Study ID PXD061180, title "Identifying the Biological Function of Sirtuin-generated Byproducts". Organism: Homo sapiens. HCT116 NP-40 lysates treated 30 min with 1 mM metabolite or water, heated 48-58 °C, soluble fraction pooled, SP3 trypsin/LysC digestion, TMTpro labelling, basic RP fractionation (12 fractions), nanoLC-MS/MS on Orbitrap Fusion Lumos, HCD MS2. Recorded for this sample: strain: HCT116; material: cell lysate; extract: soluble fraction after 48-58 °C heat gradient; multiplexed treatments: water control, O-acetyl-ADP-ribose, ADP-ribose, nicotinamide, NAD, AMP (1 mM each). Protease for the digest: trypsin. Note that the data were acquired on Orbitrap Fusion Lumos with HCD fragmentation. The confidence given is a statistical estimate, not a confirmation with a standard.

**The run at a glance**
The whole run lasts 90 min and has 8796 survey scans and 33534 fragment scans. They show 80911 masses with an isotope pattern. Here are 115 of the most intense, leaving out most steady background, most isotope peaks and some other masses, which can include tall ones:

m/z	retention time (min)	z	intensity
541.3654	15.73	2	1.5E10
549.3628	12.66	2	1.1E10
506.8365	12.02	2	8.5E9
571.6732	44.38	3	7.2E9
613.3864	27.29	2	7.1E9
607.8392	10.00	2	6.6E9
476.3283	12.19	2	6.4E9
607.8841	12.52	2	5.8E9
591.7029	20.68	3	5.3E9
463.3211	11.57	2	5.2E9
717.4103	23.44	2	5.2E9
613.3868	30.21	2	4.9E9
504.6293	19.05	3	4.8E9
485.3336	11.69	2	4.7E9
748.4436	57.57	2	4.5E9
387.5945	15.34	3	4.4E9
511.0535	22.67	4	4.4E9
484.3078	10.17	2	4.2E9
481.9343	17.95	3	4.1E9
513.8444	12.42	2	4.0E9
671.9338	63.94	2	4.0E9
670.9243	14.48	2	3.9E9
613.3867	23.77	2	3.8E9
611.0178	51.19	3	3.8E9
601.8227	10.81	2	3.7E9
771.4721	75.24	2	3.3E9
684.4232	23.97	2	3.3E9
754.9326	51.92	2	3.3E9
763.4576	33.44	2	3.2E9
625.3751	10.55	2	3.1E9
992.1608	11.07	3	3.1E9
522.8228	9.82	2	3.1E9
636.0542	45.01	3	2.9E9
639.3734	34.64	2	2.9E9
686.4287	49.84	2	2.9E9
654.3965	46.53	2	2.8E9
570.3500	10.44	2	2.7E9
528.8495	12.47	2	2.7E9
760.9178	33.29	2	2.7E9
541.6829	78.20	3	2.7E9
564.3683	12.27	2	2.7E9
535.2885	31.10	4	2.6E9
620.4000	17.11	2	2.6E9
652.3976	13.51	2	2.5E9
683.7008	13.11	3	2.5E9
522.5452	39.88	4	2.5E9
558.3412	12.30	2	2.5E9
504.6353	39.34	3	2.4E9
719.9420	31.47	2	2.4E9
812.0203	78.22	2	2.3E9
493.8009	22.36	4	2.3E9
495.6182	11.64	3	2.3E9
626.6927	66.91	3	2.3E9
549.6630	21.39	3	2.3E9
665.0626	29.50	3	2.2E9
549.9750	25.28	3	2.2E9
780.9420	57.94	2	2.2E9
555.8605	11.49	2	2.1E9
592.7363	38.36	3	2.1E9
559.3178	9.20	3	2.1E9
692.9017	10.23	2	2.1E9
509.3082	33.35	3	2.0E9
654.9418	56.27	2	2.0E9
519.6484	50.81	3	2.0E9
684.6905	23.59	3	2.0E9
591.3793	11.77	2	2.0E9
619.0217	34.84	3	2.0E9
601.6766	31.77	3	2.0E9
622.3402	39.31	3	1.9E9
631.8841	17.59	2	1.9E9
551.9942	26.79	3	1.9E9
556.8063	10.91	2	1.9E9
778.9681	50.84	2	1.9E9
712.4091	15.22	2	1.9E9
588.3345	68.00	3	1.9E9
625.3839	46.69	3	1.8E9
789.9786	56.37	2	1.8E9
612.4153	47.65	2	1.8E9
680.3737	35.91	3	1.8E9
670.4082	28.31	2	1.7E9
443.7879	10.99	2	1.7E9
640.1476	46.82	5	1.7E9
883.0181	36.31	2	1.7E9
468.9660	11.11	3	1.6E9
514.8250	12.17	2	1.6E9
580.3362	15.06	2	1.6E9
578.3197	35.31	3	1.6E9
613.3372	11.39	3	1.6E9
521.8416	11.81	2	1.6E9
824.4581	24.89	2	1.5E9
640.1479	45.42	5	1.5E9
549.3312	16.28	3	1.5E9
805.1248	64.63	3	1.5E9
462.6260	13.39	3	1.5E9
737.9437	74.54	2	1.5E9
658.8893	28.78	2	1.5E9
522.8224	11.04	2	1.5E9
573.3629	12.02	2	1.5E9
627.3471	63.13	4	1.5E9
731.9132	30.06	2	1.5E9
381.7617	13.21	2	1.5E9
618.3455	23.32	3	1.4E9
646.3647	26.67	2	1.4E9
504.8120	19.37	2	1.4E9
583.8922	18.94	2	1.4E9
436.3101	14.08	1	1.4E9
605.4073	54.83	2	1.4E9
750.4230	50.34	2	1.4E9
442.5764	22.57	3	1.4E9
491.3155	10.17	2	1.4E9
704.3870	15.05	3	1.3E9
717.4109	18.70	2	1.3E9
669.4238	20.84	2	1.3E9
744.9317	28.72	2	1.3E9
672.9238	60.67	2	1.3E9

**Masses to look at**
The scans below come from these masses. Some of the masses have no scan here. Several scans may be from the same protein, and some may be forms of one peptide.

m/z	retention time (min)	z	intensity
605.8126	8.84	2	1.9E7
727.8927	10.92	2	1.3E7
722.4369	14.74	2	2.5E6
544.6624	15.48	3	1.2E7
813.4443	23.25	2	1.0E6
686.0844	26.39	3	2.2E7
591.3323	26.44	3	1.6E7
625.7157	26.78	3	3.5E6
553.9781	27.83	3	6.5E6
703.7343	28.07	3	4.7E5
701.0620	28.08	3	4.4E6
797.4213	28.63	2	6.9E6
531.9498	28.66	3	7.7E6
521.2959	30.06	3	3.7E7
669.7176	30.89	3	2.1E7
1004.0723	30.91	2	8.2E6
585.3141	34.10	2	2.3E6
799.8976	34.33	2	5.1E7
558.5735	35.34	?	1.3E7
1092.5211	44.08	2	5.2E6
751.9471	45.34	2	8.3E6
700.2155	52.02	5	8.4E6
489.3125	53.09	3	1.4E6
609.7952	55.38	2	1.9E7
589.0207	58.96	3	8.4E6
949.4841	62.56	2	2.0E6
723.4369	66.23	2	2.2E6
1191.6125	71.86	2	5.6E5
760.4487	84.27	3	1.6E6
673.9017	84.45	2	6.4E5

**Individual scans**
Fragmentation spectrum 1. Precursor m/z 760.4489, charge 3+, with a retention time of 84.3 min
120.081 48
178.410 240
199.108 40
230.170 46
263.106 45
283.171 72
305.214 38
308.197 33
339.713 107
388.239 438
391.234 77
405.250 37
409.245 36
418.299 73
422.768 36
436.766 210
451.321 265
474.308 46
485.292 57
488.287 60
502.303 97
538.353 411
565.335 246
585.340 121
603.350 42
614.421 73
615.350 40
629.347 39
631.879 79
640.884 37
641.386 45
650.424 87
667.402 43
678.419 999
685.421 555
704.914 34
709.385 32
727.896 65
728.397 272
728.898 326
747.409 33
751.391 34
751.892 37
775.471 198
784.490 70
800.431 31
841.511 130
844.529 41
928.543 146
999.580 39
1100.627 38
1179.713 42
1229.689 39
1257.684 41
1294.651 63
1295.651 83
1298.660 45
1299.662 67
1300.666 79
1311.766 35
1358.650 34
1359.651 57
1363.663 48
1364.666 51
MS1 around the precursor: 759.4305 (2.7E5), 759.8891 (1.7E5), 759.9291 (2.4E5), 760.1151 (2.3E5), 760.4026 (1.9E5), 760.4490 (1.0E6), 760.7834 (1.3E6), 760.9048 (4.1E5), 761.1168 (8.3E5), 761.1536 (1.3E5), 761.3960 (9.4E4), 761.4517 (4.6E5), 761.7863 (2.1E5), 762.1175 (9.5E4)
Fragment matches: 451.32 (y1), 538.35 (y2), 685.42 (y3), 784.49 (y4), 841.51 (y5), 928.54 (y6), 999.58 (y7), 1100.63 (y8), 418.30 (b1), 565.34 (b2), 678.42 (b3), 775.47 (b4), 1179.71 (b8), 614.42 (b3-CH4SO), 650.42 (a3), 308.20 (internal LPP), 405.25 (internal LPPP), 409.25 (internal PPLT), 502.30 (internal PPPPL), 603.35 (internal PPPPLT), 120.08 (Imm-F), 305.21 (whole tag)
Ranking:
1. (tmtpro)-LM(ox)LPPPPLTASGVFSK(tmtpro): 99%

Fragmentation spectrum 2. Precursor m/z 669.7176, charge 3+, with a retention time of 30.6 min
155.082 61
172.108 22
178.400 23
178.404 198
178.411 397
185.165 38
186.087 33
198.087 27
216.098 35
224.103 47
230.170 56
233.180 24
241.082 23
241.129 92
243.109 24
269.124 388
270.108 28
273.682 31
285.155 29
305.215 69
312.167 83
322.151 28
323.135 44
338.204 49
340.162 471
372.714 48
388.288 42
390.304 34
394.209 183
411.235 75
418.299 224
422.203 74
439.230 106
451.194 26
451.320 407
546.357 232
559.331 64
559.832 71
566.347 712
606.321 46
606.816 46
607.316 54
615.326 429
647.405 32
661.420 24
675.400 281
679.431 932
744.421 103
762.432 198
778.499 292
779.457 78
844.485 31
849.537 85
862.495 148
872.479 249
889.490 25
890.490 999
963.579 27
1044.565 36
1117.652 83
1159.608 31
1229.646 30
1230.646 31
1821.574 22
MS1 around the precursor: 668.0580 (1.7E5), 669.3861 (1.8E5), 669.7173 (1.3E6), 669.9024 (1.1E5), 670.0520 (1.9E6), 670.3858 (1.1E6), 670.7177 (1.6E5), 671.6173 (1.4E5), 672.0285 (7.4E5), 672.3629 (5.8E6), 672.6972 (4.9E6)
Fragment matches: 451.32 (y1), 566.35 (y2), 679.43 (y3), 778.50 (y4), 849.54 (y5), 963.58 (y6), 1117.65 (y8), 559.33 (y8²⁺), 418.30 (b1), 546.36 (b2), 675.40 (b3), 762.43 (b4), 890.49 (b5), 1044.57 (b7), 1229.65 (b9), 661.42 (y3-H2O), 744.42 (b4-H2O), 872.48 (b5-H2O), 390.30 (a1), 647.41 (a3), 862.50 (a5), 155.08 (internal PG), 186.09 (internal NA), 198.09 (internal SQ-H2O), 216.10 (internal SQ), 243.11 (internal GNA), 269.12 (internal PGN), 285.16 (internal NAV), 340.16 (internal PGNA), 439.23 (internal PGNAV), 305.22 (whole tag), 559.83 (y8²⁺+i), 1230.65 (b9+i)
Ranking:
1. (tmtpro)-LQESQPGNAVIDK(tmtpro): 99%

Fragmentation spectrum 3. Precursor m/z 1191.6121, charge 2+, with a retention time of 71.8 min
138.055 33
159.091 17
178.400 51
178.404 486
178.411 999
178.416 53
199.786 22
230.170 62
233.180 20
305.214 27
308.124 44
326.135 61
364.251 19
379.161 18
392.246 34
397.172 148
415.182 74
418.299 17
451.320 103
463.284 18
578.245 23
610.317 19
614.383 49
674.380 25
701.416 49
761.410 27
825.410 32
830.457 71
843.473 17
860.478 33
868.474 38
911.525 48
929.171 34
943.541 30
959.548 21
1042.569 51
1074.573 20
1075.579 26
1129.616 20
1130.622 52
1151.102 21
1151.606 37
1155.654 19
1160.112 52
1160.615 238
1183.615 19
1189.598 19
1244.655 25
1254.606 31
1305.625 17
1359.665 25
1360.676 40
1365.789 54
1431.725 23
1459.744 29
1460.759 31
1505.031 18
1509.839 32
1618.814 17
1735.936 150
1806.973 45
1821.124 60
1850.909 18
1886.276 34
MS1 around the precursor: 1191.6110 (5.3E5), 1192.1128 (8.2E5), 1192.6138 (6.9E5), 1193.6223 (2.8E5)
Fragment matches: 451.32 (y1), 614.38 (y2), 701.42 (y3), 830.46 (y4), 943.54 (y5), 1129.62 (y6), 1244.66 (y7), 1359.67 (y8), 392.25 (b1), 463.28 (b2), 610.32 (b3), 825.41 (b5), 674.38 (b4-CH4SO), 761.41 (b5-CH4SO), 860.48 (b6-CH4SO), 959.55 (b7-CH4SO), 1074.57 (b8-CH4SO), 1189.60 (b9-CH4SO), 364.25 (a1), 159.09 (Imm-W), 305.21 (whole tag), 1075.58 (b8-CH4SO+i), 1360.68 (y8+i)
Ranking:
1. (tmtpro)-SAM(ox)QSVVDDWIESYK(tmtpro): 90%

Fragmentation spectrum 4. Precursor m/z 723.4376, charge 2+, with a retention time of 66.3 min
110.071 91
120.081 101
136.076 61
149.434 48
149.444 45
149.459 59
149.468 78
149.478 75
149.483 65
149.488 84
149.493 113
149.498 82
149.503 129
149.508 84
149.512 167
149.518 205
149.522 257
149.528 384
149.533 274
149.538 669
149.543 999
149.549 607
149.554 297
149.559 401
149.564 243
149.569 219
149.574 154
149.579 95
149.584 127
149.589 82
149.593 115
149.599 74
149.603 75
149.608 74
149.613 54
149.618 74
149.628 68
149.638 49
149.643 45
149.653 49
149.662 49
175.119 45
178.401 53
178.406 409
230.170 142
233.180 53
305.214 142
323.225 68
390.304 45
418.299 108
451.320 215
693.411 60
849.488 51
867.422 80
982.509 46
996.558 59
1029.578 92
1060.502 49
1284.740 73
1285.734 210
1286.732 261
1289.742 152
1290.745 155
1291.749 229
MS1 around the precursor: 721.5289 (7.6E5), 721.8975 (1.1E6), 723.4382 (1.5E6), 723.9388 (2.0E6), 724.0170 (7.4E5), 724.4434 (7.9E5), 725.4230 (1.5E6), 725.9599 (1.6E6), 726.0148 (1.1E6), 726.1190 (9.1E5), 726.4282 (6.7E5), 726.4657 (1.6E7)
Fragment matches: no ion series assigned
Ranking: no reliable match

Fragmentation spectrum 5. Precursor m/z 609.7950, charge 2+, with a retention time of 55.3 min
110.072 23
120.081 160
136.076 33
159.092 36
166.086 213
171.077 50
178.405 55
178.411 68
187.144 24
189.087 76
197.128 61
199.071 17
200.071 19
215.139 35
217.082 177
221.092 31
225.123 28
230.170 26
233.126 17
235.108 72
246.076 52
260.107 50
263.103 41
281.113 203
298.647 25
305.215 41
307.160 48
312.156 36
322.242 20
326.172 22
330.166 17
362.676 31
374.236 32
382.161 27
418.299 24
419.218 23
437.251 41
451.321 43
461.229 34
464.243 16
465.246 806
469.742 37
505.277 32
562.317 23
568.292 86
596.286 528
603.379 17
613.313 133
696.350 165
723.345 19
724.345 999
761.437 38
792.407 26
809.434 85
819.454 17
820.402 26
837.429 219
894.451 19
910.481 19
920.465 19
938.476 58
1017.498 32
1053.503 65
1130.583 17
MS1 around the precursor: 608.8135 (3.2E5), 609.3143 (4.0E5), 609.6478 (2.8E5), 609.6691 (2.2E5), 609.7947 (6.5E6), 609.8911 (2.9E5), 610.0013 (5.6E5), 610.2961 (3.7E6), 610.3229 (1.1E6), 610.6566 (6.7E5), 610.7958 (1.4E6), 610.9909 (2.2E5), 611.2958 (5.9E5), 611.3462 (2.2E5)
Fragment matches: 166.09 (y1), 281.11 (y2), 382.16 (y3), 465.25 (b1), 596.29 (b2), 724.35 (b3), 837.43 (b4), 938.48 (b5), 1053.50 (b6), 263.10 (y2-H2O), 820.40 (b4-NH3), 920.47 (b5-H2O), 437.25 (a1), 568.29 (a2), 696.35 (a3), 809.43 (a4), 910.48 (a5), 187.14 (internal LT-CO), 189.09 (internal TD-CO), 197.13 (internal LT-H2O), 199.07 (internal TD-H2O), 215.14 (internal LT), 217.08 (internal TD), 260.11 (internal MQ), 312.16 (internal LTD-H2O), 330.17 (internal LTD), 120.08 (Imm-F), 305.22 (whole tag)
Ranking:
1. (tmtpro)-C(cam)MQLTDF: 99%

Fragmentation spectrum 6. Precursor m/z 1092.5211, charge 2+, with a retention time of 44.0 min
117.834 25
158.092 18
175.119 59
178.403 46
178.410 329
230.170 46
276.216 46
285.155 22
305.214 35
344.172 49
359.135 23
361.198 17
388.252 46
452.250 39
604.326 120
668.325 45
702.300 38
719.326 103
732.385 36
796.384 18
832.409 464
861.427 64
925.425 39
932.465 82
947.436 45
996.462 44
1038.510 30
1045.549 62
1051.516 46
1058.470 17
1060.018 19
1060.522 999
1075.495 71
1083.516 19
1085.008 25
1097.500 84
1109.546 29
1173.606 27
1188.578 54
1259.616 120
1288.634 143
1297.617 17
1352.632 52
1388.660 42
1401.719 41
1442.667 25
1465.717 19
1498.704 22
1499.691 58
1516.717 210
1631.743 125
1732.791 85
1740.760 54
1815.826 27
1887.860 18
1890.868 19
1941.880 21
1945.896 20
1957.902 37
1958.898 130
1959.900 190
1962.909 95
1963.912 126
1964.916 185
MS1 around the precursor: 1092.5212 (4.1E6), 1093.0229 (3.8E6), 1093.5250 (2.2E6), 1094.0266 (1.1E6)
Fragment matches: no ion series assigned
Ranking: no confident match

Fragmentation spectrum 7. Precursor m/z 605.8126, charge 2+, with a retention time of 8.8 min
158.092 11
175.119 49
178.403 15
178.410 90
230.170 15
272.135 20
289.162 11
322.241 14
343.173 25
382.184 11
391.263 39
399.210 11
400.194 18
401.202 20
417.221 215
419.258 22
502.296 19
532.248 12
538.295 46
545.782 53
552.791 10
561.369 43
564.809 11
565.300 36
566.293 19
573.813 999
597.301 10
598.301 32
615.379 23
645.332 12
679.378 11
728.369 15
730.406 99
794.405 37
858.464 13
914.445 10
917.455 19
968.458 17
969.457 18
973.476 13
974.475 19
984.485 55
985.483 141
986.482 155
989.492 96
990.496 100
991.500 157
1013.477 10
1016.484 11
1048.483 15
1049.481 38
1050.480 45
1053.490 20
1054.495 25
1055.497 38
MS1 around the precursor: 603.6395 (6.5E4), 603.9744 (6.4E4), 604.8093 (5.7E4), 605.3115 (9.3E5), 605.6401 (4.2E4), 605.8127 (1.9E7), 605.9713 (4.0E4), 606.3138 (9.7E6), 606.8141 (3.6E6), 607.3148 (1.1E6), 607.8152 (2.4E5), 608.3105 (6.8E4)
Fragment matches: 175.12 (y1), 289.16 (y2), 532.25 (y4), 645.33 (y5), 566.29 (b2), 679.38 (b3), 158.09 (y1-NH3), 272.14 (y2-NH3), 400.19 (y3-H2O), 728.37 (y6-H2O), 538.30 (a2), 597.30 (precursor-NH3²⁺)
Ranking:
1. (tmtpro)-C(cam)TLNENR: 35%

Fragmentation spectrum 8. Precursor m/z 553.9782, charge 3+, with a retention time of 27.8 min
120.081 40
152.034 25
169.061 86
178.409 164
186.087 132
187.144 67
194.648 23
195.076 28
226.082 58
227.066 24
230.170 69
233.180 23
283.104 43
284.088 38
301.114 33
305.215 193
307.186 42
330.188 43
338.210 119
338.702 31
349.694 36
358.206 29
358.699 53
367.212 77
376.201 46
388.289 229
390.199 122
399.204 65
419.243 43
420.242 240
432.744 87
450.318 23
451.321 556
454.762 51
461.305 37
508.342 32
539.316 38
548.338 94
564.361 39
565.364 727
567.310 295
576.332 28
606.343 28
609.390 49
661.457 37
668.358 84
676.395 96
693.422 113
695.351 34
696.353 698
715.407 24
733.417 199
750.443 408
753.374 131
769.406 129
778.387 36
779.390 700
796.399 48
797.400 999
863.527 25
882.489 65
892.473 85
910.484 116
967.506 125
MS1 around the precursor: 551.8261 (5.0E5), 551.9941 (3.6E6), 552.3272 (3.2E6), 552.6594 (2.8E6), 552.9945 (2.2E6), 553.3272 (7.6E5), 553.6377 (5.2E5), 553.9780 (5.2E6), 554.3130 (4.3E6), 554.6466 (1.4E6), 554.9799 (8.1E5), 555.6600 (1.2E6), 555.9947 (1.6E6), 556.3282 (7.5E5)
Fragment matches: 451.32 (y1), 565.36 (y2), 693.42 (y3), 750.44 (y4), 863.53 (y5), 420.24 (b1), 567.31 (b2), 696.35 (b3), 797.40 (b4), 910.48 (b5), 967.51 (b6), 548.34 (y2-NH3), 676.40 (y3-NH3), 338.70 (y3-NH3²⁺), 733.42 (y4-NH3), 367.21 (y4-NH3²⁺), 779.39 (b4-H2O), 892.47 (b5-H2O), 539.32 (a2), 668.36 (a3), 769.41 (a4), 882.49 (a5), 186.09 (internal GQ), 120.08 (Imm-F), 305.22 (whole tag)
Ranking:
1. (tmtpro)-DFETIGQNK(tmtpro): 99%

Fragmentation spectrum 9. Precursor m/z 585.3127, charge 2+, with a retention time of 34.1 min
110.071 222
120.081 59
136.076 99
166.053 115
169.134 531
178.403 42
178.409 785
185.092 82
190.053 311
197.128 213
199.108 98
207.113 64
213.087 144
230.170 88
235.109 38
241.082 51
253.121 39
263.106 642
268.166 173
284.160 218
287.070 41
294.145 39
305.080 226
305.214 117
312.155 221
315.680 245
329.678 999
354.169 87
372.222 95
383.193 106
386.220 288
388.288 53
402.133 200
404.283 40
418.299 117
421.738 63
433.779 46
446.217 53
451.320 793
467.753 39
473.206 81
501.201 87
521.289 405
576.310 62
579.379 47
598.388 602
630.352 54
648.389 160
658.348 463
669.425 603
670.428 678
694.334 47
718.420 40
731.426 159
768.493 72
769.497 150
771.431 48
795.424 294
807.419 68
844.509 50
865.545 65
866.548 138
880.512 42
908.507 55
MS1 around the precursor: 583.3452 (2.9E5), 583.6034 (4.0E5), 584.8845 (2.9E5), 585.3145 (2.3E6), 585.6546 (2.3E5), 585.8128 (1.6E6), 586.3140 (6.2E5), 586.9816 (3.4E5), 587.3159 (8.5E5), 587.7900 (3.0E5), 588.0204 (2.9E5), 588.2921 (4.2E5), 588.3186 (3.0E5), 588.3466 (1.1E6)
Fragment matches: 451.32 (y1), 598.39 (y2), 669.43 (y3), 768.49 (y4), 865.55 (y5), 190.05 (b1), 305.08 (b2), 402.13 (b3), 501.20 (b4), 241.08 (b2-CH4SO), 287.07 (b2-H2O), 473.21 (a4), 576.31 (precursor-H2O²⁺), 268.17 (internal PVA), 312.16 (internal DPV), 383.19 (internal DPVA), 120.08 (Imm-F), 305.21 (whole tag)
Ranking:
1. (ac)-M(ox)DPVAFK(tmtpro): 99%

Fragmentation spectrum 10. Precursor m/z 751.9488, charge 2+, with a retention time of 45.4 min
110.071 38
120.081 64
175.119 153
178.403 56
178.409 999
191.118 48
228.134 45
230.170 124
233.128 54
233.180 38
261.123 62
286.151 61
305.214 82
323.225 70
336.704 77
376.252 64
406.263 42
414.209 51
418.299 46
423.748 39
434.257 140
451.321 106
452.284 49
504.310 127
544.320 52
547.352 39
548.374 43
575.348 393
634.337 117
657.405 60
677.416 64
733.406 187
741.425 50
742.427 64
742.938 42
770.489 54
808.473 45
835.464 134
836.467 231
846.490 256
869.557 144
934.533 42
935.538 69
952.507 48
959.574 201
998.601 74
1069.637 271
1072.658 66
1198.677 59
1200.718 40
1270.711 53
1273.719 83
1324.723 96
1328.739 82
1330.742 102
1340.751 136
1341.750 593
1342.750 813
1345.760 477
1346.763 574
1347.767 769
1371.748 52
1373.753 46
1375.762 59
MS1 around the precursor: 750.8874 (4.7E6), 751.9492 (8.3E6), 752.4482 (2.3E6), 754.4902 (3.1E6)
Fragment matches: 175.12 (y1), 544.32 (y4), 657.41 (y5), 770.49 (y6), 869.56 (y7), 998.60 (y8), 1069.64 (y9), 434.26 (b1), 634.34 (b3), 733.41 (b4), 846.49 (b5), 959.57 (b6), 1072.66 (b7), 1200.72 (b8), 286.15 (y2-NH3), 414.21 (y3-NH3), 406.26 (a1), 742.94 (precursor-H2O²⁺), 305.21 (whole tag)
Ranking:
1. (tmtpro)-EAEVLLLQQR: 99%

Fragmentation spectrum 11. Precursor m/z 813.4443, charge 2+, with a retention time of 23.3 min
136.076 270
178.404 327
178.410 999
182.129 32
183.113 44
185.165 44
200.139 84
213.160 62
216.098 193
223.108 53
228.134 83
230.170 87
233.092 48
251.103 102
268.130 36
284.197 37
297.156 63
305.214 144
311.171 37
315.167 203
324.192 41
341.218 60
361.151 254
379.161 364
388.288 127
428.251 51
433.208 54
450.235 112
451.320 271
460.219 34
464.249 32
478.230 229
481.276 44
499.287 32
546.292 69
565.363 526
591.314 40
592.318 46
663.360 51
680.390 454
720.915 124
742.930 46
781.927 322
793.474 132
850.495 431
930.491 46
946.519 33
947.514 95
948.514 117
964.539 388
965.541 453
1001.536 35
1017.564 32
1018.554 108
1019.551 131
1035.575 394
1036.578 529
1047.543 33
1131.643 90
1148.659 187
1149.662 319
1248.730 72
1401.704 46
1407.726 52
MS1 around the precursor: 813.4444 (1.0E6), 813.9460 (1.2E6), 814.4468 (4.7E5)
Fragment matches: 451.32 (y1), 565.36 (y2), 680.39 (y3), 793.47 (y4), 850.50 (y5), 964.54 (y6), 1035.58 (y7), 1148.66 (y8), 251.10 (b2), 379.16 (b3), 478.23 (b4), 591.31 (b5), 663.36 (y3-NH3), 946.52 (y6-H2O), 947.51 (y6-NH3), 1017.56 (y7-H2O), 1018.55 (y7-NH3), 1131.64 (y8-NH3), 233.09 (b2-H2O), 361.15 (b3-H2O), 460.22 (b4-H2O), 223.11 (a2), 450.24 (a4), 185.17 (internal VL-CO), 200.14 (internal QV-CO), 213.16 (internal VL), 216.10 (internal SQ), 228.13 (internal QV), 284.20 (internal VLA), 297.16 (internal SQV-H2O), 315.17 (internal SQV), 341.22 (internal QVL), 428.25 (internal SQVL), 136.08 (Imm-Y), 305.21 (whole tag), 965.54 (y6+i), 1019.55 (y7-NH3+i)
Ranking:
1. YSQVLANGLDNK(tmtpro): 99%

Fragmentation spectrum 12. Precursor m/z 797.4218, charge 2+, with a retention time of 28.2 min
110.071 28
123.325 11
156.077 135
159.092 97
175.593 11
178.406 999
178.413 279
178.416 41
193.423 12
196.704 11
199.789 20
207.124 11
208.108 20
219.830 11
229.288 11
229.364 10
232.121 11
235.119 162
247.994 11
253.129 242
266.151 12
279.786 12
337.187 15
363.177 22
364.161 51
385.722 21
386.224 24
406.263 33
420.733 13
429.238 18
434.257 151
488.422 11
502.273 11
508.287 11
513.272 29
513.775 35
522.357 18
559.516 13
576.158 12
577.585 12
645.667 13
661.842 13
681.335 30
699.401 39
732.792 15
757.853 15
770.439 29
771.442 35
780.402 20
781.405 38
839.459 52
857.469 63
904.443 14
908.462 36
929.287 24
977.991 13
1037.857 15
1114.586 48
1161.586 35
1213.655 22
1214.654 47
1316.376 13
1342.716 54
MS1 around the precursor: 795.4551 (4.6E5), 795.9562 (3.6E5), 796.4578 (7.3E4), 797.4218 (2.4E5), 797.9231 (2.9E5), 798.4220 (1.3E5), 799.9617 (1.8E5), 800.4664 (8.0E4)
Fragment matches: 156.08 (y1), 253.13 (y2), 434.26 (b1), 699.40 (b4), 770.44 (b5), 857.47 (b6), 1114.59 (b8), 1213.66 (b9), 235.12 (y2-H2O), 363.18 (y3-H2O), 364.16 (y3-NH3), 839.46 (b6-H2O), 406.26 (a1), 266.15 (internal PPA), 337.19 (internal PPAA), 110.07 (Imm-H), 159.09 (Imm-W)
Ranking:
1. (tmtpro)-EPPAASWAVQPH: 99%

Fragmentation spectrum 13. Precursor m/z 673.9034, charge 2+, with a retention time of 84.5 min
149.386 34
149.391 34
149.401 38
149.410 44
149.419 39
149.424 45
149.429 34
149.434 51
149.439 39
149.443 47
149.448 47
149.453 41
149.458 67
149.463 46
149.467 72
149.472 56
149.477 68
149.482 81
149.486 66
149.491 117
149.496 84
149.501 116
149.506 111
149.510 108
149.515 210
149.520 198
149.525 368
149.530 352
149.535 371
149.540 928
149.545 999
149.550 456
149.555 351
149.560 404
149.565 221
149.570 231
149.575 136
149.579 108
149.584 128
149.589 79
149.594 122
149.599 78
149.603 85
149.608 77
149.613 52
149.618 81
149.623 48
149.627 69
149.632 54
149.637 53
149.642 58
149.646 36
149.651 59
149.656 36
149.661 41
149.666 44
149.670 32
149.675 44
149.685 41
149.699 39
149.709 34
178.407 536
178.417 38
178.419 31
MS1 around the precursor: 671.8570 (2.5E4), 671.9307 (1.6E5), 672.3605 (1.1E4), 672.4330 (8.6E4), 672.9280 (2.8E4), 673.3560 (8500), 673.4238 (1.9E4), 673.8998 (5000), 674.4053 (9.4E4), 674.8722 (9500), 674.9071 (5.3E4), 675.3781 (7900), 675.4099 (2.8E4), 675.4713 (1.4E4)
Fragment matches: no ion series assigned
Ranking: unknown

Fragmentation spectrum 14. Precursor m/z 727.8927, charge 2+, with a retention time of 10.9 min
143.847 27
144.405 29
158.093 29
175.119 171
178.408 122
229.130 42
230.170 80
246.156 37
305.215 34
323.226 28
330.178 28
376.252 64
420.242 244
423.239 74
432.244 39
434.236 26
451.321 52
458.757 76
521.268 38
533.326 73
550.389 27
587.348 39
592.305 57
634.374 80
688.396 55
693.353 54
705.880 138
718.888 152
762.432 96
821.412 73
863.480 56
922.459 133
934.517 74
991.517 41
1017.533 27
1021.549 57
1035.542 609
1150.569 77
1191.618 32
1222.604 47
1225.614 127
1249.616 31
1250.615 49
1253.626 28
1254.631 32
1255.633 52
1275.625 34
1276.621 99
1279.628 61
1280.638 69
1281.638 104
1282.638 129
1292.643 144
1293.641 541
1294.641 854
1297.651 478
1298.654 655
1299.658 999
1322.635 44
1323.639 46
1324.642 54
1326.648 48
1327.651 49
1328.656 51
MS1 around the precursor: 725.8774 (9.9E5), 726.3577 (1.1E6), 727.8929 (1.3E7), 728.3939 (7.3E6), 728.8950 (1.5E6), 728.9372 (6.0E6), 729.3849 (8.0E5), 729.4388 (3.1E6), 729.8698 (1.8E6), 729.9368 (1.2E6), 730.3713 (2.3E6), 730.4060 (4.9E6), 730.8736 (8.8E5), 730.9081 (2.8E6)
Fragment matches: 175.12 (y1), 246.16 (y2), 434.24 (y4), 521.27 (y5), 592.31 (y6), 693.35 (y7), 821.41 (y8), 922.46 (y9), 1035.54 (y10), 420.24 (b1), 533.33 (b2), 634.37 (b3), 762.43 (b4), 863.48 (b5), 934.52 (b6), 1021.55 (b7), 158.09 (y1-NH3), 229.13 (y2-NH3), 330.18 (y3-NH3), 1017.53 (y10-H2O), 1191.62 (b9-H2O), 718.89 (precursor-H2O²⁺), 305.22 (whole tag)
Ranking:
1. (tmtpro)-DLTQTASSTAR: 99%

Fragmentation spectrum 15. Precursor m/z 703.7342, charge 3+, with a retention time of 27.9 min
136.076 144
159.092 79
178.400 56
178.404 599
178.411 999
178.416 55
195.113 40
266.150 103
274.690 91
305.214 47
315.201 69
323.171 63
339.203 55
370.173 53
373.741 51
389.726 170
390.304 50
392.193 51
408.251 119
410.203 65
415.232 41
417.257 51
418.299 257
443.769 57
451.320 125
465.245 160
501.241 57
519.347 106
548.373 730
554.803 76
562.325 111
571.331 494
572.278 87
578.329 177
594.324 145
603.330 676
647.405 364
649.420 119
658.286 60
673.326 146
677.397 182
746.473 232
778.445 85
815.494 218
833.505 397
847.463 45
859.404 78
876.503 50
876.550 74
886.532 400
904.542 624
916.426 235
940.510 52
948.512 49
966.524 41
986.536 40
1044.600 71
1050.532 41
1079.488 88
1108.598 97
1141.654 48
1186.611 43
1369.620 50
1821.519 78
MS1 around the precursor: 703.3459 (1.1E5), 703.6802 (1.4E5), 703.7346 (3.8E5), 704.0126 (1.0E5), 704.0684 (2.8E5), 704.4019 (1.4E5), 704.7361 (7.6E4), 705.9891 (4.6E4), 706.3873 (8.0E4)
Fragment matches: 451.32 (y1), 548.37 (y2), 274.69 (y2²⁺), 649.42 (y3), 940.51 (y6), 1108.60 (y8), 554.80 (y8²⁺), 603.33 (y9²⁺), 418.30 (b1), 519.35 (b2), 647.41 (b3), 746.47 (b4), 833.51 (b5), 904.54 (b6), 778.45 (y4-H2O), 389.73 (y4-H2O²⁺), 1044.60 (y8-CH4SO), 1141.65 (y9-CH4SO), 571.33 (y9-CH4SO²⁺), 594.32 (y9-H2O²⁺), 815.49 (b5-H2O), 886.53 (b6-H2O), 390.30 (a1), 876.55 (a6), 195.11 (internal PP), 266.15 (internal APP), 323.17 (internal PPAG), 410.20 (internal PPAGS), 305.21 (whole tag)
Ranking:
1. (tmtpro)-ITQVSAPPAGSM(ox)TPK(tmtpro): 99%

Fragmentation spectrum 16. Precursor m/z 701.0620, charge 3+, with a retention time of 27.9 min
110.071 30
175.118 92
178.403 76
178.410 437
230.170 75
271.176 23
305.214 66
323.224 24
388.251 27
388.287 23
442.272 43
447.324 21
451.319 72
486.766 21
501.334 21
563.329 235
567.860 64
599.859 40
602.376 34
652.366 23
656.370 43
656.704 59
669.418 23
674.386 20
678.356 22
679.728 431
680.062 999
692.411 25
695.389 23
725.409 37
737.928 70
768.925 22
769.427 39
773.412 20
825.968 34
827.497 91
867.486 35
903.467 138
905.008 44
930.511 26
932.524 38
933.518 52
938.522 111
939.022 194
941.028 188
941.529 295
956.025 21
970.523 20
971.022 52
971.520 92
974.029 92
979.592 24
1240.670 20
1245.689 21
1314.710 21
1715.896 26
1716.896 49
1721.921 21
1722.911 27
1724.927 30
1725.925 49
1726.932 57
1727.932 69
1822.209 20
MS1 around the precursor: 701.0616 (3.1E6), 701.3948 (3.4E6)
Fragment matches: 175.12 (y1), 563.33 (y4), 678.36 (y5), 903.47 (y7), 725.41 (y9²⁺), 768.93 (y10²⁺), 652.37 (b3), 599.86 (b5²⁺), 271.18 (y2-NH3), 501.33 (b2-CH4SO), 679.73 (precursor-CH4SO³⁺), 695.39 (precursor-NH3³⁺), 305.21 (whole tag), 680.06 (precursor-CH4SO³⁺+i), 769.43 (y10²⁺+i)
Ranking:
1. (tmtpro)-M(ox)LSNK(tmtpro)PQDFQIR: 90%

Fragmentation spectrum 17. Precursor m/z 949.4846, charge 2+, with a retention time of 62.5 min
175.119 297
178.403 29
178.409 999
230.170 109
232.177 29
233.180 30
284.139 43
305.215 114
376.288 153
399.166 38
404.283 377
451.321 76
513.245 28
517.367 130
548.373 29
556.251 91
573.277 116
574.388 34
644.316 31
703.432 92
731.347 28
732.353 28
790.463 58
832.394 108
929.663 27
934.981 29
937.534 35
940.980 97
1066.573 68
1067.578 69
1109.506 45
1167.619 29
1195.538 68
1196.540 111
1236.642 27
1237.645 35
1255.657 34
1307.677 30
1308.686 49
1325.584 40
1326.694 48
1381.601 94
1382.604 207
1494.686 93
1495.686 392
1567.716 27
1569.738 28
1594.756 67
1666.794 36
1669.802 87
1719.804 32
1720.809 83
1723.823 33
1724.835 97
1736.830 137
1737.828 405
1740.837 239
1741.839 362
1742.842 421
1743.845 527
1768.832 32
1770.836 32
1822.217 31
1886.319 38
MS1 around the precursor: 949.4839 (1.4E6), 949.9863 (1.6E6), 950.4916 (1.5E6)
Fragment matches: 175.12 (y1), 573.28 (y4), 644.32 (y5), 731.35 (y6), 832.39 (y7), 1195.54 (y10), 1381.60 (y12), 1494.69 (y13), 404.28 (b1), 517.37 (b2), 574.39 (b3), 703.43 (b4), 790.46 (b5), 937.53 (b6), 1066.57 (b7), 1167.62 (b8), 556.25 (y4-NH3), 1236.64 (b9-H2O), 1307.68 (b10-H2O), 376.29 (a1), 399.17 (internal PWD), 305.22 (whole tag), 1067.58 (b7+i), 1237.65 (b9-H2O+i)
Ranking:
1. (tmtpro)-VLGESFETSAPWDR: 99%

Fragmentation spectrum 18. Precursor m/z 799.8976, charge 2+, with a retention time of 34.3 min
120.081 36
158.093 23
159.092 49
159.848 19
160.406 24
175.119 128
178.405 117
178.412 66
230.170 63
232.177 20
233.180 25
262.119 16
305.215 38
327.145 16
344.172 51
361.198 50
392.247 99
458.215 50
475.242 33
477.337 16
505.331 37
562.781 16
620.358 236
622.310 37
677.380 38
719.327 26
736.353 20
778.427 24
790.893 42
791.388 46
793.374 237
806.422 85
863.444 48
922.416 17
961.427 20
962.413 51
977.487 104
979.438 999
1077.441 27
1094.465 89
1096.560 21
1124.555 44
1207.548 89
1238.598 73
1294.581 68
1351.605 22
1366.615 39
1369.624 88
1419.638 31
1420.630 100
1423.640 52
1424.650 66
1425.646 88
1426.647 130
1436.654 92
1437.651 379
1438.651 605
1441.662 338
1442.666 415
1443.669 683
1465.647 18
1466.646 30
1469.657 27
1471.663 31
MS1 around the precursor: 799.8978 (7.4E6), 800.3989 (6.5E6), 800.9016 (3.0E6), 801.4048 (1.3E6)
Fragment matches: 175.12 (y1), 361.20 (y2), 475.24 (y3), 622.31 (y4), 736.35 (y5), 793.37 (y6), 922.42 (y7), 979.44 (y8), 1094.47 (y9), 1207.55 (y10), 392.25 (b1), 505.33 (b2), 620.36 (b3), 677.38 (b4), 806.42 (b5), 863.44 (b6), 977.49 (b7), 1124.56 (b8), 1238.60 (b9), 158.09 (y1-NH3), 344.17 (y2-NH3), 458.22 (y3-NH3), 719.33 (y5-NH3), 961.43 (y8-H2O), 962.41 (y8-NH3), 1077.44 (y9-NH3), 477.34 (a2), 778.43 (a5), 1096.56 (a8), 790.89 (precursor-H2O²⁺), 791.39 (precursor-NH3²⁺), 262.12 (internal NF), 120.08 (Imm-F), 159.09 (Imm-W), 305.22 (whole tag)
Ranking:
1. (tmtpro)-SLDGEGNFNWR: 99%

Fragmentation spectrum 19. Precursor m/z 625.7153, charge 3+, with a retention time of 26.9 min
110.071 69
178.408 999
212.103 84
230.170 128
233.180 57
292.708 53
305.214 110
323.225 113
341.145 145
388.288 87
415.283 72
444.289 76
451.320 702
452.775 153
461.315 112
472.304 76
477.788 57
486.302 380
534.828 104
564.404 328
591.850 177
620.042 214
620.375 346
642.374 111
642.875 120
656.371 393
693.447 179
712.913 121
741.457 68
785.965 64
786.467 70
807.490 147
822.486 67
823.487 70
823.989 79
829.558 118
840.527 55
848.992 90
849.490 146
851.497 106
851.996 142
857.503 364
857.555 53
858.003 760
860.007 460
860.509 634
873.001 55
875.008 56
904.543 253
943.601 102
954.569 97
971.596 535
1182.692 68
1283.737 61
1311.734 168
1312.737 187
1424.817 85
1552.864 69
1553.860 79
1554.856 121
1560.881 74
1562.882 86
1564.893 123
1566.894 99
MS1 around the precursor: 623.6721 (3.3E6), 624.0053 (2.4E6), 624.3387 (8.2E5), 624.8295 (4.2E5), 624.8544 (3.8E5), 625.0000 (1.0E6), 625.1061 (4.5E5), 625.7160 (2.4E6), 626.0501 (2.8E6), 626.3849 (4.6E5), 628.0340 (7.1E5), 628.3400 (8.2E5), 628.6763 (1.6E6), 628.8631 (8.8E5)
Fragment matches: 451.32 (y1), 564.40 (y2), 693.45 (y3), 807.49 (y4), 904.54 (y5), 452.78 (y5²⁺), 461.32 (b1), 857.56 (b5), 971.60 (b6), 486.30 (b6²⁺), 534.83 (b7²⁺), 1182.69 (b8), 591.85 (b8²⁺), 1311.73 (b9), 656.37 (b9²⁺), 1424.82 (b10), 712.91 (b10²⁺), 741.46 (b4-NH3), 840.53 (b5-NH3), 954.57 (b6-NH3), 477.79 (b6-NH3²⁺), 829.56 (a5), 943.60 (a6), 1283.74 (a9), 620.04 (precursor-NH3³⁺), 341.15 (internal PNE), 305.21 (whole tag), 620.38 (precursor-NH3³⁺+i), 1312.74 (b9+i)
Ranking:
1. (tmtpro)-RPISVNPNEIK(tmtpro): 90%
2. (tmtpro)-RK(tmtpro)C(cam)EELK(tmtpro): 5%
More than one peptide fits the precursor and some of the fragments.

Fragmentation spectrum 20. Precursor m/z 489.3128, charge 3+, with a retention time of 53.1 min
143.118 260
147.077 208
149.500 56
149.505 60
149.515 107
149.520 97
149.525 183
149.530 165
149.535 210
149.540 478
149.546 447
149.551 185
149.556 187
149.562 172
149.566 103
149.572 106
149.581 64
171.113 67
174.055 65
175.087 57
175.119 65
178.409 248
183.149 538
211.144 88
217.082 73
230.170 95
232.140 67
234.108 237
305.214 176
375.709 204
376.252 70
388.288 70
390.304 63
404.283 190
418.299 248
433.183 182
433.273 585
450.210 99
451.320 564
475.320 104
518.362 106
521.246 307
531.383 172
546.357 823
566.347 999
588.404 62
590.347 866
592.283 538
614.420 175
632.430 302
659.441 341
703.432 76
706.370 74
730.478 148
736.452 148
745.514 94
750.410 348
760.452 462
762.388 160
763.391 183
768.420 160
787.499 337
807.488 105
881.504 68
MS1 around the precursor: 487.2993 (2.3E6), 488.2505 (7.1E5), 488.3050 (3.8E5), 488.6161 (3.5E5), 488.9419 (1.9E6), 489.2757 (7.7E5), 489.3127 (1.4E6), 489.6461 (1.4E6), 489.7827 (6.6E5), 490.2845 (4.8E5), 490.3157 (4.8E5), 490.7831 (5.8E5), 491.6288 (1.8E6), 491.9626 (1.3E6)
Fragment matches: 451.32 (y1), 566.35 (y2), 736.45 (y4), 807.49 (y5), 433.27 (b1), 546.36 (b2), 659.44 (b3), 730.48 (b4), 787.50 (b5), 518.36 (a2), 305.21 (whole tag)
Ranking:
1. (tmtpro)-QLLAGLDK(tmtpro): 99%

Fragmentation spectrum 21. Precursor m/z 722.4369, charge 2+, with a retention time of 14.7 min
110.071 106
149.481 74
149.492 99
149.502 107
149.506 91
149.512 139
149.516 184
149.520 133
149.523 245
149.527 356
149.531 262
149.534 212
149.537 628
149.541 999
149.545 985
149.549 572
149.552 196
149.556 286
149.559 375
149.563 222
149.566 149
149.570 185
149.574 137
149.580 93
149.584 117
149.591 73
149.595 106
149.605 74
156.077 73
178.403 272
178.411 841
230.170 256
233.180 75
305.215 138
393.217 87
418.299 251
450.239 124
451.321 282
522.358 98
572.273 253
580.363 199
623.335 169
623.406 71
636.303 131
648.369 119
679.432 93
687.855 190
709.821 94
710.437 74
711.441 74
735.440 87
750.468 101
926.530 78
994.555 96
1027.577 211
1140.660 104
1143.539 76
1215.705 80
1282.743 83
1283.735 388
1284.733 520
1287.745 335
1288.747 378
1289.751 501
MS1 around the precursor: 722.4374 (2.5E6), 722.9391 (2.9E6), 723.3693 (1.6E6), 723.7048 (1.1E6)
Fragment matches: 451.32 (y1), 522.36 (y2), 623.41 (y3), 710.44 (y4), 418.30 (b1), 305.22 (whole tag)
Ranking:
1. (tmtpro)-LTGSASTAK(tmtpro): 90%

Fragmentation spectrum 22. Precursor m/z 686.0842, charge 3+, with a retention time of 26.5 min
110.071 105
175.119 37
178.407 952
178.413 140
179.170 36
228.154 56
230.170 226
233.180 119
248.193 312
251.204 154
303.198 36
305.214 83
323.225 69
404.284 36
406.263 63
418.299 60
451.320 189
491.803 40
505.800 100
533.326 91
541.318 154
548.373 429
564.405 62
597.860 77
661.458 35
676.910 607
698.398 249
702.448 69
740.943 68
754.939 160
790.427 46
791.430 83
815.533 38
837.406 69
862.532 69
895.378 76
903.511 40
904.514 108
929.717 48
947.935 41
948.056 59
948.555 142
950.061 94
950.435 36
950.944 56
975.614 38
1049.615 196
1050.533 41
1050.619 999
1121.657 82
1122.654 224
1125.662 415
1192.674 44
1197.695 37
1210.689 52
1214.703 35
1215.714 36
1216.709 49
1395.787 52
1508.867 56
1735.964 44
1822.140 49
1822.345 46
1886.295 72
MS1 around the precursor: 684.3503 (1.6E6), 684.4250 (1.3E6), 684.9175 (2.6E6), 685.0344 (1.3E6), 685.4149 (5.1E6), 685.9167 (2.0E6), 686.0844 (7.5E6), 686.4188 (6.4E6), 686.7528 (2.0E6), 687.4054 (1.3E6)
Fragment matches: 451.32 (y1), 548.37 (y2), 661.46 (y3), 862.53 (y5), 418.30 (b1), 597.86 (b8²⁺), 1395.79 (b10), 698.40 (b10²⁺), 1508.87 (b11), 754.94 (b11²⁺), 305.21 (whole tag)
Ranking:
1. (tmtpro)-LRVIVESASNIPK(tmtpro), carrying a sodium ion in place of a proton (+21.982 Da) at an undetermined site: 40%

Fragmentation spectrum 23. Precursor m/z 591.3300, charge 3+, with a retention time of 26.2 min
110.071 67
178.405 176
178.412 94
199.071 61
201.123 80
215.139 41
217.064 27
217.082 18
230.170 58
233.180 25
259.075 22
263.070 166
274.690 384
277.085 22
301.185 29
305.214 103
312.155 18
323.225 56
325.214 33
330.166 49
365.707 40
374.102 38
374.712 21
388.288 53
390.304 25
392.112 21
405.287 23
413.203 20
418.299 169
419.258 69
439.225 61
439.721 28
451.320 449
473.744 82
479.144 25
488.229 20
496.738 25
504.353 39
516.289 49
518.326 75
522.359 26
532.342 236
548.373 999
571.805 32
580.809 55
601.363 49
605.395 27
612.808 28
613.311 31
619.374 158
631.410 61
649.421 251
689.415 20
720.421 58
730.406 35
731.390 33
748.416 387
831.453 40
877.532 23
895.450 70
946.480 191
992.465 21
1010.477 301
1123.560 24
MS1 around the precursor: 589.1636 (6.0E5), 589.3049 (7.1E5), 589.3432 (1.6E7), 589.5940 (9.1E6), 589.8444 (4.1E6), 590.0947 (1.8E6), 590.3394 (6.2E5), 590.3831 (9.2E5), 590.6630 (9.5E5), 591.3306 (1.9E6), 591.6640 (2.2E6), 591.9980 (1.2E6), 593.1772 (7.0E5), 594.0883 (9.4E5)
Fragment matches: 451.32 (y1), 548.37 (y2), 274.69 (y2²⁺), 649.42 (y3), 325.21 (y3²⁺), 877.53 (y5), 418.30 (b1), 532.34 (b2), 619.37 (b3), 748.42 (b4), 895.45 (b5), 1010.48 (b6), 1123.56 (b7), 631.41 (y3-H2O), 601.36 (b3-H2O), 730.41 (b4-H2O), 731.39 (b4-NH3), 831.45 (b5-CH4SO), 946.48 (b6-CH4SO), 992.47 (b6-H2O), 390.30 (a1), 720.42 (a4), 199.07 (internal SE-H2O), 215.14 (internal IT), 217.08 (internal SE), 259.08 (internal EM(ox)-H2O), 263.07 (internal M(ox)D), 277.09 (internal EM(ox)), 312.16 (internal DIT-H2O), 330.17 (internal DIT), 374.10 (internal EM(ox)D-H2O), 392.11 (internal EM(ox)D), 479.14 (internal SEM(ox)D), 305.21 (whole tag)
Ranking:
1. (tmtpro)-LNSEM(ox)DITPK(tmtpro): 99%

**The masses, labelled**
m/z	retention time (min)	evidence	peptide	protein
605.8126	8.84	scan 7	(tmtpro)-C(cam)TLNENR (only a guess)	TET1, if the peptide is right
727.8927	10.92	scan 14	(tmtpro)-DLTQTASSTAR	MYOF
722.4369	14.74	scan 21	(tmtpro)-LTGSASTAK(tmtpro)	LIG1
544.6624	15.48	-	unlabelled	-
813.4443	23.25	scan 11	YSQVLANGLDNK(tmtpro)	RPS18
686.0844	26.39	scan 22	(tmtpro)-LRVIVESASNIPK(tmtpro) plus a sodium ion in place of a proton (+21.982 Da), site not determined (only a guess)	MYOF, if the peptide is right
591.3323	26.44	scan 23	(tmtpro)-LNSEM(ox)DITPK(tmtpro)	MYOF
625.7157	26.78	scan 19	(tmtpro)-RPISVNPNEIK(tmtpro)	-
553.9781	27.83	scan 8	(tmtpro)-DFETIGQNK(tmtpro)	MYOF
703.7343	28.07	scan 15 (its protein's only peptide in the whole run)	(tmtpro)-ITQVSAPPAGSM(ox)TPK(tmtpro)	GULP1 (rests on one peptide)
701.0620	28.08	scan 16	(tmtpro)-M(ox)LSNK(tmtpro)PQDFQIR	MYOF
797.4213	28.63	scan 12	(tmtpro)-EPPAASWAVQPH	PM20D2
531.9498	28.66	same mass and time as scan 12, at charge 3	(tmtpro)-EPPAASWAVQPH	PM20D2
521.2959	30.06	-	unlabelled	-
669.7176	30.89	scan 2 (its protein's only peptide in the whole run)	(tmtpro)-LQESQPGNAVIDK(tmtpro)	SDE2 (rests on one peptide)
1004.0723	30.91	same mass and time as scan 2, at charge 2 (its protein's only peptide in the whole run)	(tmtpro)-LQESQPGNAVIDK(tmtpro)	SDE2 (rests on one peptide)
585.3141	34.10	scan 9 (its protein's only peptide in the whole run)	(ac)-M(ox)DPVAFK(tmtpro)	ZNF440 (rests on one peptide)
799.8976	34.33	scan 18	(tmtpro)-SLDGEGNFNWR	MYOF
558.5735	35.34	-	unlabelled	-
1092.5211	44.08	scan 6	unlabelled	-
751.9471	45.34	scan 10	(tmtpro)-EAEVLLLQQR	PPL
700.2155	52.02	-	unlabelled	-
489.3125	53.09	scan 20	(tmtpro)-QLLAGLDK(tmtpro)	PPL
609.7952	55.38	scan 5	(tmtpro)-C(cam)MQLTDF	RPL14
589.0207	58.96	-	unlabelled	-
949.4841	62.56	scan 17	(tmtpro)-VLGESFETSAPWDR	AGPS
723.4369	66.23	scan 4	unlabelled	-
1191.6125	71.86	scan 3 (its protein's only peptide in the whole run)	(tmtpro)-SAM(ox)QSVVDDWIESYK(tmtpro)	STAG2 (or a close relative) (rests on one peptide)
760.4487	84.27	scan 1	(tmtpro)-LM(ox)LPPPPLTASGVFSK(tmtpro)	LIG1
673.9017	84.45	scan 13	unlabelled	-

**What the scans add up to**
- Scans 1 and 21: 2 peptides of DNA ligase 1 (LIG1, P18858). These scans cover residues 392-407 and 414-422 of its 919 residues.
- Scans 8, 14, 16, 18 and 23: 5 peptides of Myoferlin (MYOF, Q9NZM1). These scans cover residues 71-79, 191-202, 1030-1040, 1238-1247 and 1837-1847 of its 2061 residues. Scan 22 may belong here too.
- Scans 10 and 20: 2 peptides of Periplakin (PPL, O60437). These scans cover residues 506-513 and 1028-1037 of its 1756 residues.